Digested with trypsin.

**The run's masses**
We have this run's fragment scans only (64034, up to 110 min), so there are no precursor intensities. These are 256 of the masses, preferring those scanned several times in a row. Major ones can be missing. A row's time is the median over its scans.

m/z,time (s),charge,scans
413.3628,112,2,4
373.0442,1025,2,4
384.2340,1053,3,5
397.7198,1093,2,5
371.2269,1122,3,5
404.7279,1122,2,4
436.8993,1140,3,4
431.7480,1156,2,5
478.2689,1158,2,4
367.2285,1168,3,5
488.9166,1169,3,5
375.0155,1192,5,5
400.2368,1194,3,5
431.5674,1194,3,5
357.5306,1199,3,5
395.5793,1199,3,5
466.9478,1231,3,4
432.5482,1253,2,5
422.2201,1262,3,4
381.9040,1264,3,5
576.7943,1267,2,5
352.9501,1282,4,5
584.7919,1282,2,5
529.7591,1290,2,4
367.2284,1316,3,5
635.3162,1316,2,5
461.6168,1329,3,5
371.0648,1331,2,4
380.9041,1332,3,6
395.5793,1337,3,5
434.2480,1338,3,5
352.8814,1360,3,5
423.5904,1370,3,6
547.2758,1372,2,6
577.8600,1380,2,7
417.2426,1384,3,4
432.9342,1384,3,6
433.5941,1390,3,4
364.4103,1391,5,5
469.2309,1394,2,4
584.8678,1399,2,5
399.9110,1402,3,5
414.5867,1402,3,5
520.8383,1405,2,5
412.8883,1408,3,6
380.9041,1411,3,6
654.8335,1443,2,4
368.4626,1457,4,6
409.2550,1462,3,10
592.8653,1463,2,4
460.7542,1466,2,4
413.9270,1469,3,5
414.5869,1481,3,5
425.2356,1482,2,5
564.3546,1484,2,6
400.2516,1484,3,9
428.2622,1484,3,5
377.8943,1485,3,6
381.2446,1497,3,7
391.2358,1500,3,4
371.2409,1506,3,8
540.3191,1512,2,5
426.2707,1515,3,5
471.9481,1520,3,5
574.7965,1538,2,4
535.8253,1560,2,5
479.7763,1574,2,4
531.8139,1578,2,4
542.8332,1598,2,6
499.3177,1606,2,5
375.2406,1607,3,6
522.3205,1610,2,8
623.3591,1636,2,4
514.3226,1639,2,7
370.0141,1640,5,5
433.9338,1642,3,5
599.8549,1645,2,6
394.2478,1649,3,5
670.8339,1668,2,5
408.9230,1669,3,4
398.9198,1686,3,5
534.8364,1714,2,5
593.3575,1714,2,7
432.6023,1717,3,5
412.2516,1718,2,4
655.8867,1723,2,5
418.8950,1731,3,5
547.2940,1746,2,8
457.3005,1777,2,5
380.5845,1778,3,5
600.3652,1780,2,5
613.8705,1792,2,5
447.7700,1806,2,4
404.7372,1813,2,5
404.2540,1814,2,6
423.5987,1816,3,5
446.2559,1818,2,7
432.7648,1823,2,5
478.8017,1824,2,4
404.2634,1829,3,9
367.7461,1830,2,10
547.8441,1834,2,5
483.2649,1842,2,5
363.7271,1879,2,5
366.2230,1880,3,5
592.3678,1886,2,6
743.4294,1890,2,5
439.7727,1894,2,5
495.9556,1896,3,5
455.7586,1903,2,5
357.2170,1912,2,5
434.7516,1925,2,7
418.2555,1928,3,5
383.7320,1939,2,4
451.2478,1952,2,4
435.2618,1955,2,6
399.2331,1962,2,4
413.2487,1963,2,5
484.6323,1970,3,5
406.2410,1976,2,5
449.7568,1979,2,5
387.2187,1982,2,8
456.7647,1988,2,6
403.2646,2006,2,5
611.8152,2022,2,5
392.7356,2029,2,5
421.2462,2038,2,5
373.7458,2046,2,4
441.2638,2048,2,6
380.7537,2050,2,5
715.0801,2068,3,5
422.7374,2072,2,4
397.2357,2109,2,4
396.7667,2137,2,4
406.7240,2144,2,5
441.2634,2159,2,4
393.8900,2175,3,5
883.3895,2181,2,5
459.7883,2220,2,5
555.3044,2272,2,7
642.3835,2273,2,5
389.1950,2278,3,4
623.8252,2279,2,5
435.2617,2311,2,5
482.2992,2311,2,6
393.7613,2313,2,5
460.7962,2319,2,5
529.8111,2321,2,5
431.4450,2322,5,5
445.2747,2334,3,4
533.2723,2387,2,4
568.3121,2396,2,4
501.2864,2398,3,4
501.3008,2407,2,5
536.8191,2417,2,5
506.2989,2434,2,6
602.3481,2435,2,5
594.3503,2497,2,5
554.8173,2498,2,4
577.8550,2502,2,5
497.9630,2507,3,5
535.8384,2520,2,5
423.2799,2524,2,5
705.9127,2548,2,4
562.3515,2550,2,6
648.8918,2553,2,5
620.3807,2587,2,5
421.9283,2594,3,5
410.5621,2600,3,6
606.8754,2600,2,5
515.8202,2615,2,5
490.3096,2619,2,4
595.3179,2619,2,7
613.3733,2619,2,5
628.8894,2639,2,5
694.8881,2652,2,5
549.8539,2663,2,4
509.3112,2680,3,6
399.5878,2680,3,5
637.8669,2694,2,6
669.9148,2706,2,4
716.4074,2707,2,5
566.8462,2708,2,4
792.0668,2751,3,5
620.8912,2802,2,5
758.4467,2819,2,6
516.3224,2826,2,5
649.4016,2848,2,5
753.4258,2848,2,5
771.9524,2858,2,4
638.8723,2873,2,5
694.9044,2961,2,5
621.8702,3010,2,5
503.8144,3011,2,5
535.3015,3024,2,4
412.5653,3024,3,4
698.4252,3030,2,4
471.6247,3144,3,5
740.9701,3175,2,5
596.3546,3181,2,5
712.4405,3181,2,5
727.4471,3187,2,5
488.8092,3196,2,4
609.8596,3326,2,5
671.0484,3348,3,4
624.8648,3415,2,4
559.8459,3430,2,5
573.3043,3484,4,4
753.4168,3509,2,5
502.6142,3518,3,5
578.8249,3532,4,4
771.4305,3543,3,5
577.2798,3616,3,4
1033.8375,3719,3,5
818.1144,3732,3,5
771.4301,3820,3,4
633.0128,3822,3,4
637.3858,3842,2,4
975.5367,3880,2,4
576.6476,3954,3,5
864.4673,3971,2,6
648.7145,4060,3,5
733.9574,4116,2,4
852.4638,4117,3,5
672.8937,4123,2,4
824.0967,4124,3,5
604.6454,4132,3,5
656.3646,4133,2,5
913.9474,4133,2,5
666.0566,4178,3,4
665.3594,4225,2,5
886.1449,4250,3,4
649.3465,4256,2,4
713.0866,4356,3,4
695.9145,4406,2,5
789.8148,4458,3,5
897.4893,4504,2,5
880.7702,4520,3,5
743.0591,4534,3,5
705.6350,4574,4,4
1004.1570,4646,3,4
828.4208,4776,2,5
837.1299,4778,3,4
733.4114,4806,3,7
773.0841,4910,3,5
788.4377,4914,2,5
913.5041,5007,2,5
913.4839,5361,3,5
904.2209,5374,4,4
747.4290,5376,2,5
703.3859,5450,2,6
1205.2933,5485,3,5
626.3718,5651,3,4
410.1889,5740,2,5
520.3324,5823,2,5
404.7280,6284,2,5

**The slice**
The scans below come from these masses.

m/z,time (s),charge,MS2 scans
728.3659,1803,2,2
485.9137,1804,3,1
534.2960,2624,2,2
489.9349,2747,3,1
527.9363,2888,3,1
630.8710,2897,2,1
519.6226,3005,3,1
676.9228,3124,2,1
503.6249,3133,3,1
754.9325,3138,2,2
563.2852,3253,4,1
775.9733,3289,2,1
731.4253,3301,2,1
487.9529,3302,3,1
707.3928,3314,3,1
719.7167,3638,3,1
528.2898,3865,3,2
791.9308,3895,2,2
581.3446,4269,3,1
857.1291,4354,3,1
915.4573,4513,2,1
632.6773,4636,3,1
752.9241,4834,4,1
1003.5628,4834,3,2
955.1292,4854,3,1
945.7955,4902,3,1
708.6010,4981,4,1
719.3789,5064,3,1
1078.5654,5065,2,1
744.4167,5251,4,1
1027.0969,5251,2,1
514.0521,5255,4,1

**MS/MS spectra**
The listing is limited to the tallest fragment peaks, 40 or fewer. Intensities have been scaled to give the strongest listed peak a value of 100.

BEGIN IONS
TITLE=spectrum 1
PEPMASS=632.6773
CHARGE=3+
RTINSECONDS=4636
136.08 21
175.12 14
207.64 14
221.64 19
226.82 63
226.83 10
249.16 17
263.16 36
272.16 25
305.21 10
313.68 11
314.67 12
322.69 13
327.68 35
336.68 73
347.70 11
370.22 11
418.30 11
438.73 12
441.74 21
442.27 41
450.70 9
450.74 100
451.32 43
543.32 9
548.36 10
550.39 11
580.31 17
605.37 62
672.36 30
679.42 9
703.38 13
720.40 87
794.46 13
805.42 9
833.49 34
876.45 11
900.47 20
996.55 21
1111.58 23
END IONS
Suggested sequence: [+304.2071]-HTEIDYIN[+0.9840]GFLLR
Confidence in the match: very strong, 99%
Peaks accounted for:
450.74  b5^2
720.40  y6
336.68  b3^2
605.37  y5
442.27  b1
263.16  b2-H2O^2
327.68  b3-H2O^2
833.49  y7
672.36  b3
272.16  b2^2
1111.58  y9
136.08  Y immonium
441.74  b5-H2O^2
996.55  y8
900.47  b5
221.64  b1^2
175.12  y1
703.38  y6-NH3
305.21  intact tag
543.32  b2

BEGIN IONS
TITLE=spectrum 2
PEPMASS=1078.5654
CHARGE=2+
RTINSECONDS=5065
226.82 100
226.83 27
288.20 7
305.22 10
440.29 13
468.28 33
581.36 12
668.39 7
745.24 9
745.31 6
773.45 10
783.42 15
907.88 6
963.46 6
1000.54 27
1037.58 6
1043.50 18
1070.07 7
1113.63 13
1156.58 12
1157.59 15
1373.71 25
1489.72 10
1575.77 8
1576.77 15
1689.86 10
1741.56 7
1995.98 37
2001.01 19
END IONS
Suggested sequence: [+304.2071]-YLSDMELPAGSAISELR
Confidence in the match: strong, 90%
Peaks accounted for:
468.28  b1
1000.54  y10
1373.71  y13
1043.50  b6
1157.59  b7 isotope
783.42  b4
440.29  a1
1113.63  y11
581.36  b2
1156.58  b7
305.22  intact tag
1575.77  y15
668.39  b3
288.20  y2
1070.07  precursor-NH3^2

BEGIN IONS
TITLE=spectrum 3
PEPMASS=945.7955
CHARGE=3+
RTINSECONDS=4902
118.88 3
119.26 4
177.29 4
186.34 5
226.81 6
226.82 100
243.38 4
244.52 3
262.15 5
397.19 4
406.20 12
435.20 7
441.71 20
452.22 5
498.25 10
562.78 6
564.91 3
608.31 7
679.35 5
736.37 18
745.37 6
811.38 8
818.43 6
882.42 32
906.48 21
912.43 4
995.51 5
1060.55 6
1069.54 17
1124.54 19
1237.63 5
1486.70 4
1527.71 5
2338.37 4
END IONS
Suggested sequence: [+304.2071]-TM[+15.9949]EEALELANDTQYGLGAGVW[+3.9949]SR
Confidence in the match: strong, 90%
Peaks accounted for:
882.42  b5
906.48  y9
1124.54  b7
736.37  y7
1069.54  y10
811.38  b4
435.20  y3-NH3
608.31  y5
818.43  b5-CH4SO
1060.55  b7-CH4SO
995.51  b6
679.35  y6
1527.71  y14
262.15  y2
452.22  y3
1237.63  b8
912.43  y17-NH3^2

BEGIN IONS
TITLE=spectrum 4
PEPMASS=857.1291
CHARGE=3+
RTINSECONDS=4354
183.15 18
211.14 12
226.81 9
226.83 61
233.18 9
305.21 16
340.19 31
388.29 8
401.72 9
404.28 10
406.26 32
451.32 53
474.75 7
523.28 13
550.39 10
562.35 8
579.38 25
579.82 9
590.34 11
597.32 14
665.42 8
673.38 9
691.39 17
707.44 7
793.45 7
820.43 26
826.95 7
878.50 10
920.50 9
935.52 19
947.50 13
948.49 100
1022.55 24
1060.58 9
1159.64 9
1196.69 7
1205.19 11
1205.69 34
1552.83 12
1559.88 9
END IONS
Suggested sequence: [+304.2071]-TPSTEQPIEFLSGGNQQK[+304.2071]
Confidence in the match: very strong, 99%
Peaks accounted for:
948.49  b6
451.32  y1
406.26  b1
340.19  int(PIE)
820.43  b5
579.38  y2
1022.55  y7
935.52  y6
183.15  int(PI-CO)
691.39  b4
305.21  intact tag
211.14  int(PI)
590.34  b3
878.50  y5
673.38  b4-H2O
920.50  a6
562.35  a3
707.44  y3

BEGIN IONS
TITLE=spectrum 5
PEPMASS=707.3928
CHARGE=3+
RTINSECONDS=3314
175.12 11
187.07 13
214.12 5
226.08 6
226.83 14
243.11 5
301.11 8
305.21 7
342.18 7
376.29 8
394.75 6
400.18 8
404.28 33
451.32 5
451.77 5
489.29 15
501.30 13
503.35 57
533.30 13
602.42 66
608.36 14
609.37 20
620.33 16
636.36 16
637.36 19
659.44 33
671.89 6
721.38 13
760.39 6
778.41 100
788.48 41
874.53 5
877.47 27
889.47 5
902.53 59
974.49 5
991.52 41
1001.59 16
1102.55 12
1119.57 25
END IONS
Suggested sequence: [+304.2071]-VVVGENVQNVGTSGTTVR
Confidence in the match: very strong, 99%
Peaks accounted for:
778.41  y8
602.42  b3
902.53  b6
503.35  b2
991.52  y10
788.48  b5
659.44  b4
404.28  b1
877.47  y9
1119.57  y11
1001.59  b7
620.33  y6
721.38  y7
187.07  int(GE)
533.30  y5
1102.55  y11-NH3
175.12  y1
301.11  int(GEN)
376.29  a1
400.18  int(VGEN)
342.18  int(NVQ)
305.21  intact tag
760.39  y8-H2O
974.49  y10-NH3
874.53  a6
214.12  int(NV)
243.11  int(QN)

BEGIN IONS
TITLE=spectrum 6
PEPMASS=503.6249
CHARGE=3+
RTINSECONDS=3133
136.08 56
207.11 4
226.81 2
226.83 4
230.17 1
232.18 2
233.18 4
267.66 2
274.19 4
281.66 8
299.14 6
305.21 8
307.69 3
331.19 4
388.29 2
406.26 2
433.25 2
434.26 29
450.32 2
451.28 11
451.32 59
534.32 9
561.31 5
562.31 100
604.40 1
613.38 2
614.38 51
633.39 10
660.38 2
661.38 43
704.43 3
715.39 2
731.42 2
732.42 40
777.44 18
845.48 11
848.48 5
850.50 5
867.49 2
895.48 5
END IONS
Suggested sequence: [+304.2071]-EQVAYYK[+304.2071]
Confidence in the match: very strong, 99%
Peaks accounted for:
562.31  b2
451.32  y1
136.08  Y immonium
614.38  y2
661.38  b3
732.42  b4
434.26  b1
777.44  y3
633.39  a3
534.32  a2
305.21  intact tag
895.48  b5
848.48  y4
704.43  a4
307.69  y2^2
406.26  a1
867.49  a5
715.39  b4-NH3

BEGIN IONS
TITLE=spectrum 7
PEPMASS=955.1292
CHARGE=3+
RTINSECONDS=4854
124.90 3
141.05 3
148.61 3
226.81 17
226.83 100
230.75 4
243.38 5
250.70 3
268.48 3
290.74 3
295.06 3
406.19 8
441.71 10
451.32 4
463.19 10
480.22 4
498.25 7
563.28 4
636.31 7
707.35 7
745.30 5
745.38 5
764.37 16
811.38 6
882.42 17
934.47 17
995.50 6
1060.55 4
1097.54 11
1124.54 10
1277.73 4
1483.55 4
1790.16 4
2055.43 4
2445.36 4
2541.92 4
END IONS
Suggested sequence: [+304.2071]-TM[+15.9949]EEALELANDTQYGLGAGVW[+31.9898]SR
Confidence in the match: weak, 40%
Close rivals: something unlisted [weak, 60%]
Peaks accounted for:
882.42  b5
934.47  y9
764.37  y7
1097.54  y10
463.19  y3-NH3
1124.54  b7
707.35  y6
636.31  y5
995.50  b6
811.38  b4
480.22  y3
1060.55  b7-CH4SO

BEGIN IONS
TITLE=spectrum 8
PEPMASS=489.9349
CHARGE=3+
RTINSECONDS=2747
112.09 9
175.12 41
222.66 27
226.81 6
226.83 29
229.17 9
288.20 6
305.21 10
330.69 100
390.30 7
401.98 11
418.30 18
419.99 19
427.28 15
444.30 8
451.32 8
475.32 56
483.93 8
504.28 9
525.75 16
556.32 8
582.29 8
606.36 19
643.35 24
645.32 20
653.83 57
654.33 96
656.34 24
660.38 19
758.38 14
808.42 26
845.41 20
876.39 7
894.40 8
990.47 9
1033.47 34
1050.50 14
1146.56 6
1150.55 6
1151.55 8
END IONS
Suggested sequence: [+304.2071]-LGMSDSEIRR
Confidence in the match: very strong, 99%
Peaks accounted for:
330.69  y5^2
475.32  b2
175.12  y1
1033.47  y9-NH3
222.66  y3^2
808.42  b5
643.35  y5-NH3
845.41  y7-NH3
660.38  y5
606.36  b3
418.30  b1
525.75  y9^2
427.28  y3-NH3
1050.50  y9
758.38  y6-NH3
305.21  intact tag
112.09  R-NH3 immonium
483.93  precursor-H2O^3
556.32  y4-NH3
444.30  y3
390.30  a1

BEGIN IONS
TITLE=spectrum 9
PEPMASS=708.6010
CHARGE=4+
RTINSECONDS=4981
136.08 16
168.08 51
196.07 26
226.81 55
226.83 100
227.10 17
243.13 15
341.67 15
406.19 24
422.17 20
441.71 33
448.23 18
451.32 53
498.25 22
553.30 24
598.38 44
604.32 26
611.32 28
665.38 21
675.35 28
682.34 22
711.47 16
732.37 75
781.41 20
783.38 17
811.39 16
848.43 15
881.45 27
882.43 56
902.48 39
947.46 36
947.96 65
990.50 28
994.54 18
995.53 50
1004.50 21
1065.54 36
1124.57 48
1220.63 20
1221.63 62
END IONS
Against scan 3, this peptide measures about 3.99 Da lighter. Recurring here: that scan's b4 and b5. Moved by the same mass: scan 3's y3 to 448.23, y5 to 604.32, y6 to 675.35, y7 to 732.37, y9 to 902.48.
Suggested sequence: [+304.2071]-TM[+15.9949]EEALELANDTQYGLGAGVWSR
Confidence in the match: very strong, 99%
Peaks accounted for:
732.37  y7
882.43  b5
1124.57  b7
902.48  y9
1065.54  y10
675.35  y6
604.32  y5
553.30  b2
682.34  b3
448.23  y3
811.39  b4
136.08  Y immonium

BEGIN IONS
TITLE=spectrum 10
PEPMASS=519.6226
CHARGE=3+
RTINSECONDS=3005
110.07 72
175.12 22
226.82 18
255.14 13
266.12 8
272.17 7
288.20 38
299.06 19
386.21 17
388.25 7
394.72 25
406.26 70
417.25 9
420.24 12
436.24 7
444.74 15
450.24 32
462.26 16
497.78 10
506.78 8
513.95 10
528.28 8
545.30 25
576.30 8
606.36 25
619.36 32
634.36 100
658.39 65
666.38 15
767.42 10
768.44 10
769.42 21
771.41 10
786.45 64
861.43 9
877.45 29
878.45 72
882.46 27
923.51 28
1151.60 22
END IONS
Suggested sequence: [+304.2071]-TPMHQLQEIR
Confidence in the match: very strong, 99%
Peaks accounted for:
634.36  b3
110.07  H immonium
406.26  b1
658.39  y5
786.45  y6
288.20  y2
450.24  b5^2
923.51  y7
606.36  a3
545.30  y4
175.12  y1
1151.60  y9
769.42  y6-NH3
386.21  b4^2
462.26  y7^2
771.41  b4
768.44  y6-H2O
513.95  precursor-NH3^3
417.25  y3
506.78  b6^2
528.28  y4-NH3
576.30  y9^2
266.12  int(HQ)

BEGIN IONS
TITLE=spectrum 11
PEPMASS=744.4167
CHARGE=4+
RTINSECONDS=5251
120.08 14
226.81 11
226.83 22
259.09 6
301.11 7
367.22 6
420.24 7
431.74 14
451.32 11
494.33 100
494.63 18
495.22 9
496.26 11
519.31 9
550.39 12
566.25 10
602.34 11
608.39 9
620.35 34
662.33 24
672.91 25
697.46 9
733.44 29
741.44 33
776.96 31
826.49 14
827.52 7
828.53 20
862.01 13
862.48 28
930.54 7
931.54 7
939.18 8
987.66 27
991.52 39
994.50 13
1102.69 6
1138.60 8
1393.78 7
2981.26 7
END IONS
Suggested sequence: [+304.2071]-DVTIEEFNAVAHELDPIVAK[+304.2071]R
Confidence in the match: very strong, 99%
Peaks accounted for:
494.33  y6^2
991.52  b6
620.35  b3
741.44  y10^2
776.96  y11^2
733.44  b4
862.48  b5
987.66  y6
672.91  y9^2
494.63  y10^3
120.08  F immonium
826.49  y12^2
994.50  b15^2
862.01  y13^2
602.34  b3-H2O
608.39  y8^2
495.22  int(HELD)
519.31  b2
1138.60  b7
420.24  b1
1102.69  y7
259.09  int(EE)

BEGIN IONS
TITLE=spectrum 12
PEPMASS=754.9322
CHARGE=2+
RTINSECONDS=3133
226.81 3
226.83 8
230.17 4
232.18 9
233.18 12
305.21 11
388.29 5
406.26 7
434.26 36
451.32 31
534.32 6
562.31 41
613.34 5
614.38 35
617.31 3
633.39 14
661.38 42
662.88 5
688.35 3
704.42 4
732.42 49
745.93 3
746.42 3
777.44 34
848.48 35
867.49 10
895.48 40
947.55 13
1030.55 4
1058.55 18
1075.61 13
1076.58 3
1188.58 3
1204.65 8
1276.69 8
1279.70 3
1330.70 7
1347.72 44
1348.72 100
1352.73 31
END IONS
Same neutral mass as scan 6, at another charge and at about the same time. Recurring here: that scan's b2, b3, b4, b5, y1, y2, y3 and y4.
Suggested sequence: [+304.2071]-EQVAYYK[+304.2071]
Confidence in the match: very strong, 99%
Peaks accounted for:
732.42  b4
661.38  b3
562.31  b2
895.48  b5
434.26  b1
614.38  y2
848.48  y4
777.44  y3
451.32  y1
1058.55  b6
633.39  a3
947.55  y5
1075.61  y6
305.21  intact tag
867.49  a5
406.26  a1
534.32  a2
1030.55  a6
704.42  a4
745.93  precursor-H2O^2
746.42  precursor-NH3^2

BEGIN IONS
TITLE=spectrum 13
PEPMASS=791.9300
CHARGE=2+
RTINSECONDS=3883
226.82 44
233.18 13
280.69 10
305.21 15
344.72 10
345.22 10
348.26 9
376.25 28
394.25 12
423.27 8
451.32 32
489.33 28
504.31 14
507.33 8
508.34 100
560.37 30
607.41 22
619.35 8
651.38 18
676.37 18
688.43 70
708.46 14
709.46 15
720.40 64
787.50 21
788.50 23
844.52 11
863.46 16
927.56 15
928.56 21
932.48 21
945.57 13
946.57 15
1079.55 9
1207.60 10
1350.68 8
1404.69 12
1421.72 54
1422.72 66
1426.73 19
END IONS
Suggested sequence: [+304.2071]-AQFPDTPYIAR
Confidence in the match: very strong, 99%
Peaks accounted for:
720.40  y6
376.25  b1
932.48  y8
651.38  b3
863.46  b5
305.21  intact tag
504.31  b2
1207.60  y10
348.26  a1
1079.55  y9
619.35  y5

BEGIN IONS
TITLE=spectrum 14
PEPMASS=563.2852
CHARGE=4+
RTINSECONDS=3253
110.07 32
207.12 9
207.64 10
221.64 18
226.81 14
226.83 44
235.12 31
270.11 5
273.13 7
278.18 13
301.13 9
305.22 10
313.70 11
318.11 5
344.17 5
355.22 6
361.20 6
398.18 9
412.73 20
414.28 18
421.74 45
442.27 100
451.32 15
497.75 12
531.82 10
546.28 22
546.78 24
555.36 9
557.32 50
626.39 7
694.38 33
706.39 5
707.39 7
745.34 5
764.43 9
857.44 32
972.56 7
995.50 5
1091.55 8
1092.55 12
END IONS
Suggested sequence: [+304.2071]-HIATDMADPHYHPVWR
Confidence in the match: very strong, 99%
Peaks accounted for:
442.27  b1
557.32  y4
421.74  b5^2
694.38  y5
110.07  H immonium
857.44  y6
235.12  int(PH)
546.78  y8^2 isotope
546.28  y8^2
412.73  b5-H2O^2
221.64  b1^2
414.28  a1
278.18  b2^2
497.75  y7^2
313.70  b3^2
305.22  intact tag
555.36  b2
207.12  int(PH-CO)
301.13  int(HY)
398.18  int(PHY)
1091.55  y8
273.13  int(HY-CO)
626.39  b3
361.20  y2
355.22  b4-H2O^2
318.11  int(DMA)
344.17  y2-NH3

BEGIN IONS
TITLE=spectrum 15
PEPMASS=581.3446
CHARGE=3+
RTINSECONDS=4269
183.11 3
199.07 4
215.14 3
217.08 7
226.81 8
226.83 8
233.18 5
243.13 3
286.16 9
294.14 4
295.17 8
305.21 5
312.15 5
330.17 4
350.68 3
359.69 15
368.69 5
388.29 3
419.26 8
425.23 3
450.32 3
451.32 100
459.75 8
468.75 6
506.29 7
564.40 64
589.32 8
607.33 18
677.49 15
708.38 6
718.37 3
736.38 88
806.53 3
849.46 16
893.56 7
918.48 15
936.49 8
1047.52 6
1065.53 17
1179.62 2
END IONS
Suggested sequence: [+304.2071]-NSTEISELIK[+304.2071]
Confidence in the match: very strong, 99%
Peaks accounted for:
451.32  y1
736.38  b4
564.40  y2
607.33  b3
1065.53  b7
849.46  b5
677.49  y3
918.48  b6-H2O
589.32  b3-H2O
419.26  b1
936.49  b6
217.08  int(SE)
506.29  b2
893.56  y5
708.38  a4
1047.52  b7-H2O
312.15  int(EIS-H2O)
305.21  intact tag
330.17  int(EIS)
199.07  int(SE-H2O)
215.14  int(EI-CO)
806.53  y4
718.37  b4-H2O
243.13  int(EI)

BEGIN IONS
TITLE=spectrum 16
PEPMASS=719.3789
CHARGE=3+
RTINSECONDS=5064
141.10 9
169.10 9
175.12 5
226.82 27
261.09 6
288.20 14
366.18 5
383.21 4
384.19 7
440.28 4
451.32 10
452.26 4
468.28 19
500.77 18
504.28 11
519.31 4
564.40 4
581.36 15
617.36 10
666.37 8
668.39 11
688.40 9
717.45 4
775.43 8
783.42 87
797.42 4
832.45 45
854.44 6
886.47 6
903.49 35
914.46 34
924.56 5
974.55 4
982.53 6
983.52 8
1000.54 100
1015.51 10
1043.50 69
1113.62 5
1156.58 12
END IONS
Same neutral mass as scan 2, at another charge and at about the same time. Shared peaks include scan 2's b2, b3, b4, b6, b7, y2, y10 and y11.
Suggested sequence: [+304.2071]-YLSDMELPAGSAISELR
Confidence in the match: very strong, 99%
Peaks accounted for:
1000.54  y10
783.42  b4
1043.50  b6
832.45  y8
903.49  y9
914.46  b5
468.28  b1
500.77  y10^2
581.36  b2
288.20  y2
1156.58  b7
504.28  y4
668.39  b3
617.36  y5
1015.51  a6
169.10  int(PA)
141.10  int(PA-CO)
688.40  y6
775.43  y7
983.52  y10-NH3
384.19  int(PAGSA)
261.09  int(ME)
886.47  y9-NH3
982.53  y10-H2O
175.12  y1
1113.62  y11
440.28  a1

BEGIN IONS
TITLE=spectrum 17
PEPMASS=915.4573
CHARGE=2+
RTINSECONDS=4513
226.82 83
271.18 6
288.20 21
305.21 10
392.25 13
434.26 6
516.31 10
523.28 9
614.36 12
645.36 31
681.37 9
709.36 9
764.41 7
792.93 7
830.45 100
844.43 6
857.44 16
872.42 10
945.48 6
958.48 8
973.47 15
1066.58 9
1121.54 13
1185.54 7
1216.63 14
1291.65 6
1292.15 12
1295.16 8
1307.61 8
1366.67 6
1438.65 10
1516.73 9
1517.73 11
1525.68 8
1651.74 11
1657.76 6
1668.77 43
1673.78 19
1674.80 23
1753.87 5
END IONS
Suggested sequence: [+304.2071]-SMWYTPDEVEIR
Confidence in the match: very strong, 99%
Peaks accounted for:
645.36  y5
288.20  y2
857.44  y7
973.47  b5
392.25  b1
1121.54  y9
516.31  y4
305.21  intact tag
872.42  b4
1438.65  y11
709.36  b3
523.28  b2
681.37  a3
1307.61  y10
958.48  y8
1185.54  b7
844.43  a4
271.18  y2-NH3
Likely interfering peptide: [+304.2071]-EFK[+304.2071]VDGQDGITDPIGMSGIR (3+, m/z 915.16): y8 830.45, y9 945.48, y12 1216.63, y15 1516.73

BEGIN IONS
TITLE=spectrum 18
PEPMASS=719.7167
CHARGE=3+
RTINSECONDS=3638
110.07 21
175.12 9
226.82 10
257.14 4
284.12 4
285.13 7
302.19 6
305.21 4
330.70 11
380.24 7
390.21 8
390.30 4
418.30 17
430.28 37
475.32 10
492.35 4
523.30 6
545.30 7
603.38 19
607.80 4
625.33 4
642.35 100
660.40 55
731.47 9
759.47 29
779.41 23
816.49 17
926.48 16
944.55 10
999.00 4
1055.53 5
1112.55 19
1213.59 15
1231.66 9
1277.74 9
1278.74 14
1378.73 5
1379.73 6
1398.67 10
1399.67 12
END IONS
Suggested sequence: [+304.2071]-LGQGVGQTGEFHPDALAR
Confidence in the match: very strong, 99%
Peaks accounted for:
642.35  y6
660.40  b4
430.28  y4
759.47  b5
779.41  y7
110.07  H immonium
603.38  b3
1112.55  y10
418.30  b1
816.49  b6
926.48  y8
1213.59  y11
1399.67  y13 isotope
475.32  b2
944.55  b7
1398.67  y13
175.12  y1
1231.66  b10
731.47  a5
390.21  y7^2
285.13  int(FH)
545.30  y5
1379.73  b11 isotope
1378.73  b11
1055.53  y9
305.21  intact tag
257.14  int(FH-CO)
390.30  a1
284.12  int(PDA)
625.33  y6-NH3

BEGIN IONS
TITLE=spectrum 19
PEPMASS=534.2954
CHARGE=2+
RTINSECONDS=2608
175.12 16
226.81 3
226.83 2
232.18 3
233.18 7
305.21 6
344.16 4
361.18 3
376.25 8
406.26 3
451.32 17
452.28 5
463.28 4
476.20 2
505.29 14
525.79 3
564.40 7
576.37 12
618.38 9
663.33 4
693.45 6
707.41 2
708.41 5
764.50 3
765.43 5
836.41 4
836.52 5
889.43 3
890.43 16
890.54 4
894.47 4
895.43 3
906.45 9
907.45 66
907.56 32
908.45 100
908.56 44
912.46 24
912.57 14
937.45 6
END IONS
Suggested sequence: [+304.2071]-TGLMGER
Confidence in the match: strong, 90%
Peaks accounted for:
175.12  y1
576.37  b3
305.21  intact tag
344.16  y3-NH3
463.28  b2
406.26  b1
361.18  y3
707.41  b4

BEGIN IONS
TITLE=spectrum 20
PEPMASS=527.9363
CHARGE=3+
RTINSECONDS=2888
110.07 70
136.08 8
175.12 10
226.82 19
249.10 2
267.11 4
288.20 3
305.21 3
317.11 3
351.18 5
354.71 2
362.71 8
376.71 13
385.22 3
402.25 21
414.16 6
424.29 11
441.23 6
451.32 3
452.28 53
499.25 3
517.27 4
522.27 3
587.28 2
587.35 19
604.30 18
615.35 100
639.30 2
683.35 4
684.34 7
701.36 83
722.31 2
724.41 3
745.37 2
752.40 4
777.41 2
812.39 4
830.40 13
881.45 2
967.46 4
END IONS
Suggested sequence: [+304.2071]-FYHEPSDNLR
Confidence in the match: very strong, 99%
Peaks accounted for:
615.35  b2
701.36  y6
110.07  H immonium
452.28  b1
402.25  y3
587.35  a2
604.30  y5
830.40  y7
376.71  b3^2
424.29  a1
175.12  y1
136.08  Y immonium
684.34  y6-NH3
414.16  int(PSDN)
441.23  b4^2
351.18  y6^2
967.46  y8
752.40  b3
812.39  y7-H2O
517.27  y4
683.35  y6-H2O
267.11  int(HE)
724.41  a3
305.21  intact tag
317.11  int(SDN)
522.27  precursor-NH3^3
288.20  y2
385.22  y3-NH3
881.45  b4
639.30  b8-NH3^2
249.10  int(HE-H2O)

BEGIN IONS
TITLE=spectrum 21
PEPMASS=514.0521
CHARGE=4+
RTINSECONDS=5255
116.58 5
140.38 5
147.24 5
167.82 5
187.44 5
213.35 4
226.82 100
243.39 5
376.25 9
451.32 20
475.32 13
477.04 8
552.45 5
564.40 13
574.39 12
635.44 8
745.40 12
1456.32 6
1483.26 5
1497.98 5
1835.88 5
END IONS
Suggested sequence: [+304.2071]-AVVLDEMEQVALK[+304.2071]
Confidence in the match: very strong, 99%
Peaks accounted for:
451.32  y1
475.32  b2
564.40  y2
574.39  b3
376.25  b1
635.44  y3

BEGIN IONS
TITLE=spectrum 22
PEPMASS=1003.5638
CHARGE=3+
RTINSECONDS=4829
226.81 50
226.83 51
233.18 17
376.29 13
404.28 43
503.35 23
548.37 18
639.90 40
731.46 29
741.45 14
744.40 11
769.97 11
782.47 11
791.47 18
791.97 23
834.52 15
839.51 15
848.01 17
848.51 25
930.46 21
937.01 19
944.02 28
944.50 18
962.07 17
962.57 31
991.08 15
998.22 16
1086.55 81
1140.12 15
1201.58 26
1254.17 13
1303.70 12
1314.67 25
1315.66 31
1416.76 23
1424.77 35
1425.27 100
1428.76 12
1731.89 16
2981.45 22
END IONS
Suggested sequence: [+304.2071]-VVIN[+0.9840]K[+304.2071]DTTTIIDGVGEEAAIQGR
Confidence in the match: strong, 90%
Peaks accounted for:
1086.55  y11
404.28  b1
639.90  b6^2
962.57  b12^2 isotope
1315.66  y13 isotope
731.46  b4
1201.58  y12
848.51  b10^2 isotope
1314.67  y13
503.35  b2
791.97  b9^2 isotope
930.46  y9
791.47  b9^2
848.01  b10^2
962.07  b12^2
839.51  b10-NH3^2
376.29  a1
744.40  y7
782.47  b9-H2O^2

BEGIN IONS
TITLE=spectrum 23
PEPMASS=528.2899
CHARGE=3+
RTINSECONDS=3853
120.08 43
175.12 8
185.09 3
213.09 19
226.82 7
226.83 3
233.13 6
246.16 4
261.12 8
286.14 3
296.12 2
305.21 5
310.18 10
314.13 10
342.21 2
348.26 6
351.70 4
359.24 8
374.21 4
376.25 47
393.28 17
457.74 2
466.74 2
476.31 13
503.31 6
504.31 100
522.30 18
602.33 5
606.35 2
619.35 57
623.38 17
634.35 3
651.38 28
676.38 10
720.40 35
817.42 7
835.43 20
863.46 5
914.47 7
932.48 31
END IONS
The same neutral mass as scan 13, in a different charge state. The peaks in common include that scan's b1, b2, b3, b5, y5, y6 and y8.
Suggested sequence: [+304.2071]-AQFPDTPYIAR
Confidence in the match: very strong, 99%
Peaks accounted for:
504.31  b2
619.35  y5
376.25  b1
120.08  F immonium
720.40  y6
932.48  y8
651.38  b3
835.43  y7
213.09  int(PD)
522.30  y4
623.38  a3
476.31  a2
310.18  y5^2
314.13  int(PDT)
175.12  y1
261.12  int(PY)
359.24  y3
914.47  y8-H2O
817.42  y7-H2O
348.26  a1
233.13  int(PY-CO)
305.21  intact tag
602.33  y5-NH3
863.46  b5
246.16  y2
374.21  int(PYI)
351.70  y6-H2O^2
185.09  int(PD-CO)
634.35  b3-NH3
457.74  y8-H2O^2
342.21  y3-NH3
466.74  y8^2
296.12  int(PDT-H2O)

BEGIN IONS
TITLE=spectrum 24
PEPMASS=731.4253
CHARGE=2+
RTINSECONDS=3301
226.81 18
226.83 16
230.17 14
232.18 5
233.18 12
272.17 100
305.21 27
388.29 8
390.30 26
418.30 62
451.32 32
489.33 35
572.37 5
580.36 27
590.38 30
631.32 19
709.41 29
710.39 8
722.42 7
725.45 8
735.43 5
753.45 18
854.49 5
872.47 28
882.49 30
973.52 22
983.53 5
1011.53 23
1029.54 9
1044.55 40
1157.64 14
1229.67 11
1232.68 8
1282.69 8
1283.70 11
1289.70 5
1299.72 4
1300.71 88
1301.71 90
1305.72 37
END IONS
Suggested sequence: [+304.2071]-LATYEEK[+304.2071]
Confidence in the match: very strong, 99%
Peaks accounted for:
418.30  b1
1044.55  y6
489.33  b2
451.32  y1
882.49  b5
590.38  b3
709.41  y3
872.47  y4
580.36  y2
305.21  intact tag
390.30  a1
1011.53  b6
973.52  y5
753.45  b4
725.45  a4
722.42  precursor-H2O^2
735.43  b4-H2O
854.49  a5
572.37  b3-H2O
983.53  a6

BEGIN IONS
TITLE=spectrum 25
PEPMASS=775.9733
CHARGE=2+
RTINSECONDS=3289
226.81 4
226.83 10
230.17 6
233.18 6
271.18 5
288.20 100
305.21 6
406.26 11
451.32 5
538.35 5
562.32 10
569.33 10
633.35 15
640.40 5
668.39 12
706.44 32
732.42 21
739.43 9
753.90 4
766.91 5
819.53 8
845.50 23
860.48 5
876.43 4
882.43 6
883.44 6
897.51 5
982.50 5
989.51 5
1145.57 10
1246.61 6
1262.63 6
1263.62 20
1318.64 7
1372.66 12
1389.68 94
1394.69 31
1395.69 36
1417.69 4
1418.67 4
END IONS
Suggested sequence: [+304.2071]-GEAAVLPASK[+304.2071]
Confidence in the match: very strong, 99%
Peaks accounted for:
706.44  y4
845.50  b6
732.42  b5
633.35  b4
562.32  b3
819.53  y5
305.21  intact tag
538.35  y2
451.32  y1

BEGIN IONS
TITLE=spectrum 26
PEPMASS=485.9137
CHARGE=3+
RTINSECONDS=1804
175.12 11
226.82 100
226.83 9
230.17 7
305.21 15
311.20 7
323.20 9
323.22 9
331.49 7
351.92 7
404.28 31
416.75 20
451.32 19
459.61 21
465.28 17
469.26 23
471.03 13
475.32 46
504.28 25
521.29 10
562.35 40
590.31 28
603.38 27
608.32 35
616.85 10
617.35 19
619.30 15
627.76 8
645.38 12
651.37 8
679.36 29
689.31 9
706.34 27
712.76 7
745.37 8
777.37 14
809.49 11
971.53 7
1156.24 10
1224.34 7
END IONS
Suggested sequence: [+304.2071]-ESSAASDTEVR
Confidence in the match: very strong, 99%
Peaks accounted for:
608.32  b3
679.36  b4
590.31  b3-H2O
706.34  y6
504.28  y4
619.30  y5
305.21  intact tag
777.37  y7
175.12  y1
521.29  b2
689.31  y6-NH3

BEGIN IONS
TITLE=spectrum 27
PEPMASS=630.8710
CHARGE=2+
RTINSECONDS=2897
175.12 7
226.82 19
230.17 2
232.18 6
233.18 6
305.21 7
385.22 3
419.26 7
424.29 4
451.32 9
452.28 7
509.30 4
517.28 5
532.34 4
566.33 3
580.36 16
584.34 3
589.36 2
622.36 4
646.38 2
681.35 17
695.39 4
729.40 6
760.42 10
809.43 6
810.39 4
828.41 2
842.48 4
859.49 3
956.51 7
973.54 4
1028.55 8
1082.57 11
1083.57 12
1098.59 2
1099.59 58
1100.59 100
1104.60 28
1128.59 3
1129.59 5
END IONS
Suggested sequence: [+304.2071]-NLGGNVNIR
Confidence in the match: very strong, 99%
Peaks accounted for:
760.42  b5
305.21  intact tag
175.12  y1
956.51  b7-NH3
419.26  b1
729.40  y7
973.54  b7
842.48  y8
622.36  precursor-NH3^2
532.34  b2
859.49  b6
385.22  y3-NH3
589.36  b3
646.38  b4

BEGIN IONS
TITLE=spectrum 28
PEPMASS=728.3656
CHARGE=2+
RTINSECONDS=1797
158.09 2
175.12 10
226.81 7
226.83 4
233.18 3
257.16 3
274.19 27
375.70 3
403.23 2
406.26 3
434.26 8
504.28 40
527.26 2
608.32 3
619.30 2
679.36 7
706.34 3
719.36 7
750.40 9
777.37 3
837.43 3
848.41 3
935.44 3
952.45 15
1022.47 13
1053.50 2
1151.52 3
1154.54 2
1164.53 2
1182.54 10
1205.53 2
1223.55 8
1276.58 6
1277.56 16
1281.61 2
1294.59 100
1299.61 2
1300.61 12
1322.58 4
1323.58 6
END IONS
Same neutral mass as scan 26, at another charge and at about the same time. Recurring here: that scan's b3, b4, y1, y4, y5 and y7.
Suggested sequence: [+304.2071]-ESSAASDTEVR
Confidence in the match: very strong, 99%
Peaks accounted for:
504.28  y4
274.19  y2
952.45  b7
1022.47  y10
1182.54  b9
175.12  y1
750.40  b5
434.26  b1
679.36  b4
719.36  precursor-H2O^2
257.16  y2-NH3
837.43  b6
935.44  y9
848.41  y8
406.26  a1
608.32  b3
777.37  y7
1053.50  b8
1281.61  b10
619.30  y5
1164.53  b9-H2O
403.23  y3
158.09  y1-NH3
1154.54  a9

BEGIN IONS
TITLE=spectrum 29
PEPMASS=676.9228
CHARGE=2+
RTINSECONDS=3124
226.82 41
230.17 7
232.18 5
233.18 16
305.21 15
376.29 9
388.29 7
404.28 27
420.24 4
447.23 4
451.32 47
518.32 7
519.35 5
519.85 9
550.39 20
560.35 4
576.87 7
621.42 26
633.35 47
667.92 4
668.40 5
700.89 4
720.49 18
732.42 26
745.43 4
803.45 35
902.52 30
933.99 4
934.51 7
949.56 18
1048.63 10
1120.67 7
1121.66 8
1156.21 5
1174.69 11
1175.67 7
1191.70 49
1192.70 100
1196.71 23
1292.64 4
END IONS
Suggested sequence: [+304.2071]-VNDVAVK[+304.2071]
Confidence in the match: strong, 90%
Peaks accounted for:
451.32  y1
633.35  b3
803.45  b5
902.52  b6
404.28  b1
732.42  b4
621.42  y3
550.39  y2
949.56  y6
720.49  y4
305.21  intact tag
376.29  a1
518.32  b2
668.40  precursor-NH3^2
667.92  precursor-H2O^2

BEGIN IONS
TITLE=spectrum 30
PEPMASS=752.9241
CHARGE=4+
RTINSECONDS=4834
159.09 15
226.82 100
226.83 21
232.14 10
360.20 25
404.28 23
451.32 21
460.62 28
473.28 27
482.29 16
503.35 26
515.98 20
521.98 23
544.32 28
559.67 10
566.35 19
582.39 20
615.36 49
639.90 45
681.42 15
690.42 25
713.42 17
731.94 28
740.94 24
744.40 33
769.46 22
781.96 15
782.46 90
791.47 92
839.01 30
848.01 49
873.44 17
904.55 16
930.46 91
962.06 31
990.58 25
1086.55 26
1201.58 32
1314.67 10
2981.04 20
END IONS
Same neutral mass as scan 22, in a different charge state and at about the same time. Recurring here: scan 22's b9^2, b10^2, b12^2, y7, y9, y11, y12 and y13.
Suggested sequence: [+304.2071]-VVIN[+0.9840]K[+304.2071]DTTTIIDGVGEEAAIQGR
Confidence in the match: strong, 95%
Peaks accounted for:
791.47  b9^2
930.46  y9
782.46  b9-H2O^2
615.36  y6
848.01  b10^2
639.90  b6^2
744.40  y7
1201.58  y12
962.06  b12^2
839.01  b10-H2O^2
731.94  b8-H2O^2
544.32  y5
473.28  y4
1086.55  y11
503.35  b2
690.42  b7^2
360.20  y3
990.58  b13^2
740.94  b8^2
404.28  b1
582.39  b5^2
873.44  y8
904.55  b11^2
681.42  b7-H2O^2
232.14  y2
1314.67  y13

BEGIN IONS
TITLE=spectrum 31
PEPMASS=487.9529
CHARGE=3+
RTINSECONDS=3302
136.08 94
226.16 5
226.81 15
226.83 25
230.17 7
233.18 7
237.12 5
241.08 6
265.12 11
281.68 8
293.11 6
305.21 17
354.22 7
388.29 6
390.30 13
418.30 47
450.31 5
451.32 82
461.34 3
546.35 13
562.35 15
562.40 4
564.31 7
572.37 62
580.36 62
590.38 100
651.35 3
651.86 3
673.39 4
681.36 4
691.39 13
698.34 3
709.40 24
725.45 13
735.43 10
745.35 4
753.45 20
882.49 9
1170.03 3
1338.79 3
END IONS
The same neutral mass as scan 24, in a different charge state and at about the same time. The peaks in common include scan 24's b1, b3, b4, b5, y1, y2 and y3.
Suggested sequence: [+304.2071]-LATYEEK[+304.2071]
Confidence in the match: strong, 95%
Peaks accounted for:
590.38  b3
136.08  Y immonium
451.32  y1
572.37  b3-H2O
580.36  y2
418.30  b1
709.40  y3
753.45  b4
305.21  intact tag
562.35  y2-H2O
725.45  a4
390.30  a1
691.39  y3-H2O
265.12  int(TY)
735.43  b4-H2O
882.49  b5
281.68  y2-H2O^2
293.11  int(YE)
237.12  int(TY-CO)
226.16  y1^2
461.34  a2

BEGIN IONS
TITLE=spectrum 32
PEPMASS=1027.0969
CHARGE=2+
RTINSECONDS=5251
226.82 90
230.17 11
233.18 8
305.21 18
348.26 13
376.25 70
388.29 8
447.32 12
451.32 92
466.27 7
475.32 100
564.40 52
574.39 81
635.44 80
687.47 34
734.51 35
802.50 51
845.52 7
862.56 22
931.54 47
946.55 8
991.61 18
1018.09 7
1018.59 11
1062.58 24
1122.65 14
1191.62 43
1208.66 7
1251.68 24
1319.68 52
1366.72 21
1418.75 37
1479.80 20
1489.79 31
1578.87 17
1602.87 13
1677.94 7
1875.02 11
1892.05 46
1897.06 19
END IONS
The same neutral mass as scan 21, at another charge and at about the same time. The peaks in common include that scan's b1, b2, b3, y1, y2 and y3.
Suggested sequence: [+304.2071]-AVVLDEMEQVALK[+304.2071]
Confidence in the match: very strong, 99%
Peaks accounted for:
475.32  b2
451.32  y1
574.39  b3
635.44  y3
376.25  b1
564.40  y2
1319.68  b9
802.50  b5
931.54  b6
1191.62  b8
1418.75  b10
734.51  y4
687.47  b4
1489.79  b11
1251.68  y8
1062.58  b7
862.56  y5
1366.72  y9
1479.80  y10
991.61  y6
305.21  intact tag
1578.87  y11
1122.65  y7
348.26  a1
1602.87  b12
447.32  a2
1018.59  precursor-NH3^2
1018.09  precursor-H2O^2
1677.94  y12

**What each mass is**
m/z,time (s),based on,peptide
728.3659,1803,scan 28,[+304.2071]-ESSAASDTEVR
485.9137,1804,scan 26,[+304.2071]-ESSAASDTEVR
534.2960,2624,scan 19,[+304.2071]-TGLMGER
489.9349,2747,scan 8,[+304.2071]-LGMSDSEIRR
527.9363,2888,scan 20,[+304.2071]-FYHEPSDNLR
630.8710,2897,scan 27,[+304.2071]-NLGGNVNIR
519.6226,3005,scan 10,[+304.2071]-TPMHQLQEIR
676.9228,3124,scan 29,[+304.2071]-VNDVAVK[+304.2071]
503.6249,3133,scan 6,[+304.2071]-EQVAYYK[+304.2071]
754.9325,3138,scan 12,[+304.2071]-EQVAYYK[+304.2071]
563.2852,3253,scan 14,[+304.2071]-HIATDMADPHYHPVWR
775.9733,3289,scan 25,[+304.2071]-GEAAVLPASK[+304.2071]
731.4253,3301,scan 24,[+304.2071]-LATYEEK[+304.2071]
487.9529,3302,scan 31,[+304.2071]-LATYEEK[+304.2071]
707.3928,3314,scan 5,[+304.2071]-VVVGENVQNVGTSGTTVR
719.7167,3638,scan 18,[+304.2071]-LGQGVGQTGEFHPDALAR
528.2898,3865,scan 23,[+304.2071]-AQFPDTPYIAR
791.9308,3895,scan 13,[+304.2071]-AQFPDTPYIAR
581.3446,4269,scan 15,[+304.2071]-NSTEISELIK[+304.2071]
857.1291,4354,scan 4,[+304.2071]-TPSTEQPIEFLSGGNQQK[+304.2071]
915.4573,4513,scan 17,[+304.2071]-SMWYTPDEVEIR
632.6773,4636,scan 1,[+304.2071]-HTEIDYIN[+0.9840]GFLLR
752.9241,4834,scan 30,[+304.2071]-VVIN[+0.9840]K[+304.2071]DTTTIIDGVGEEAAIQGR
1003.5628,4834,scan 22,[+304.2071]-VVIN[+0.9840]K[+304.2071]DTTTIIDGVGEEAAIQGR
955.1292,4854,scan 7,[+304.2071]-TM[+15.9949]EEALELANDTQYGLGAGVW[+31.9898]SR (only a guess)
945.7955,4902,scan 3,[+304.2071]-TM[+15.9949]EEALELANDTQYGLGAGVW[+3.9949]SR
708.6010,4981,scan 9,[+304.2071]-TM[+15.9949]EEALELANDTQYGLGAGVWSR
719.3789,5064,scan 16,[+304.2071]-YLSDMELPAGSAISELR
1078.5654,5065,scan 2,[+304.2071]-YLSDMELPAGSAISELR
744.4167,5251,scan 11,[+304.2071]-DVTIEEFNAVAHELDPIVAK[+304.2071]R
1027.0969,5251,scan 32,[+304.2071]-AVVLDEMEQVALK[+304.2071]
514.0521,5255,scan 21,[+304.2071]-AVVLDEMEQVALK[+304.2071]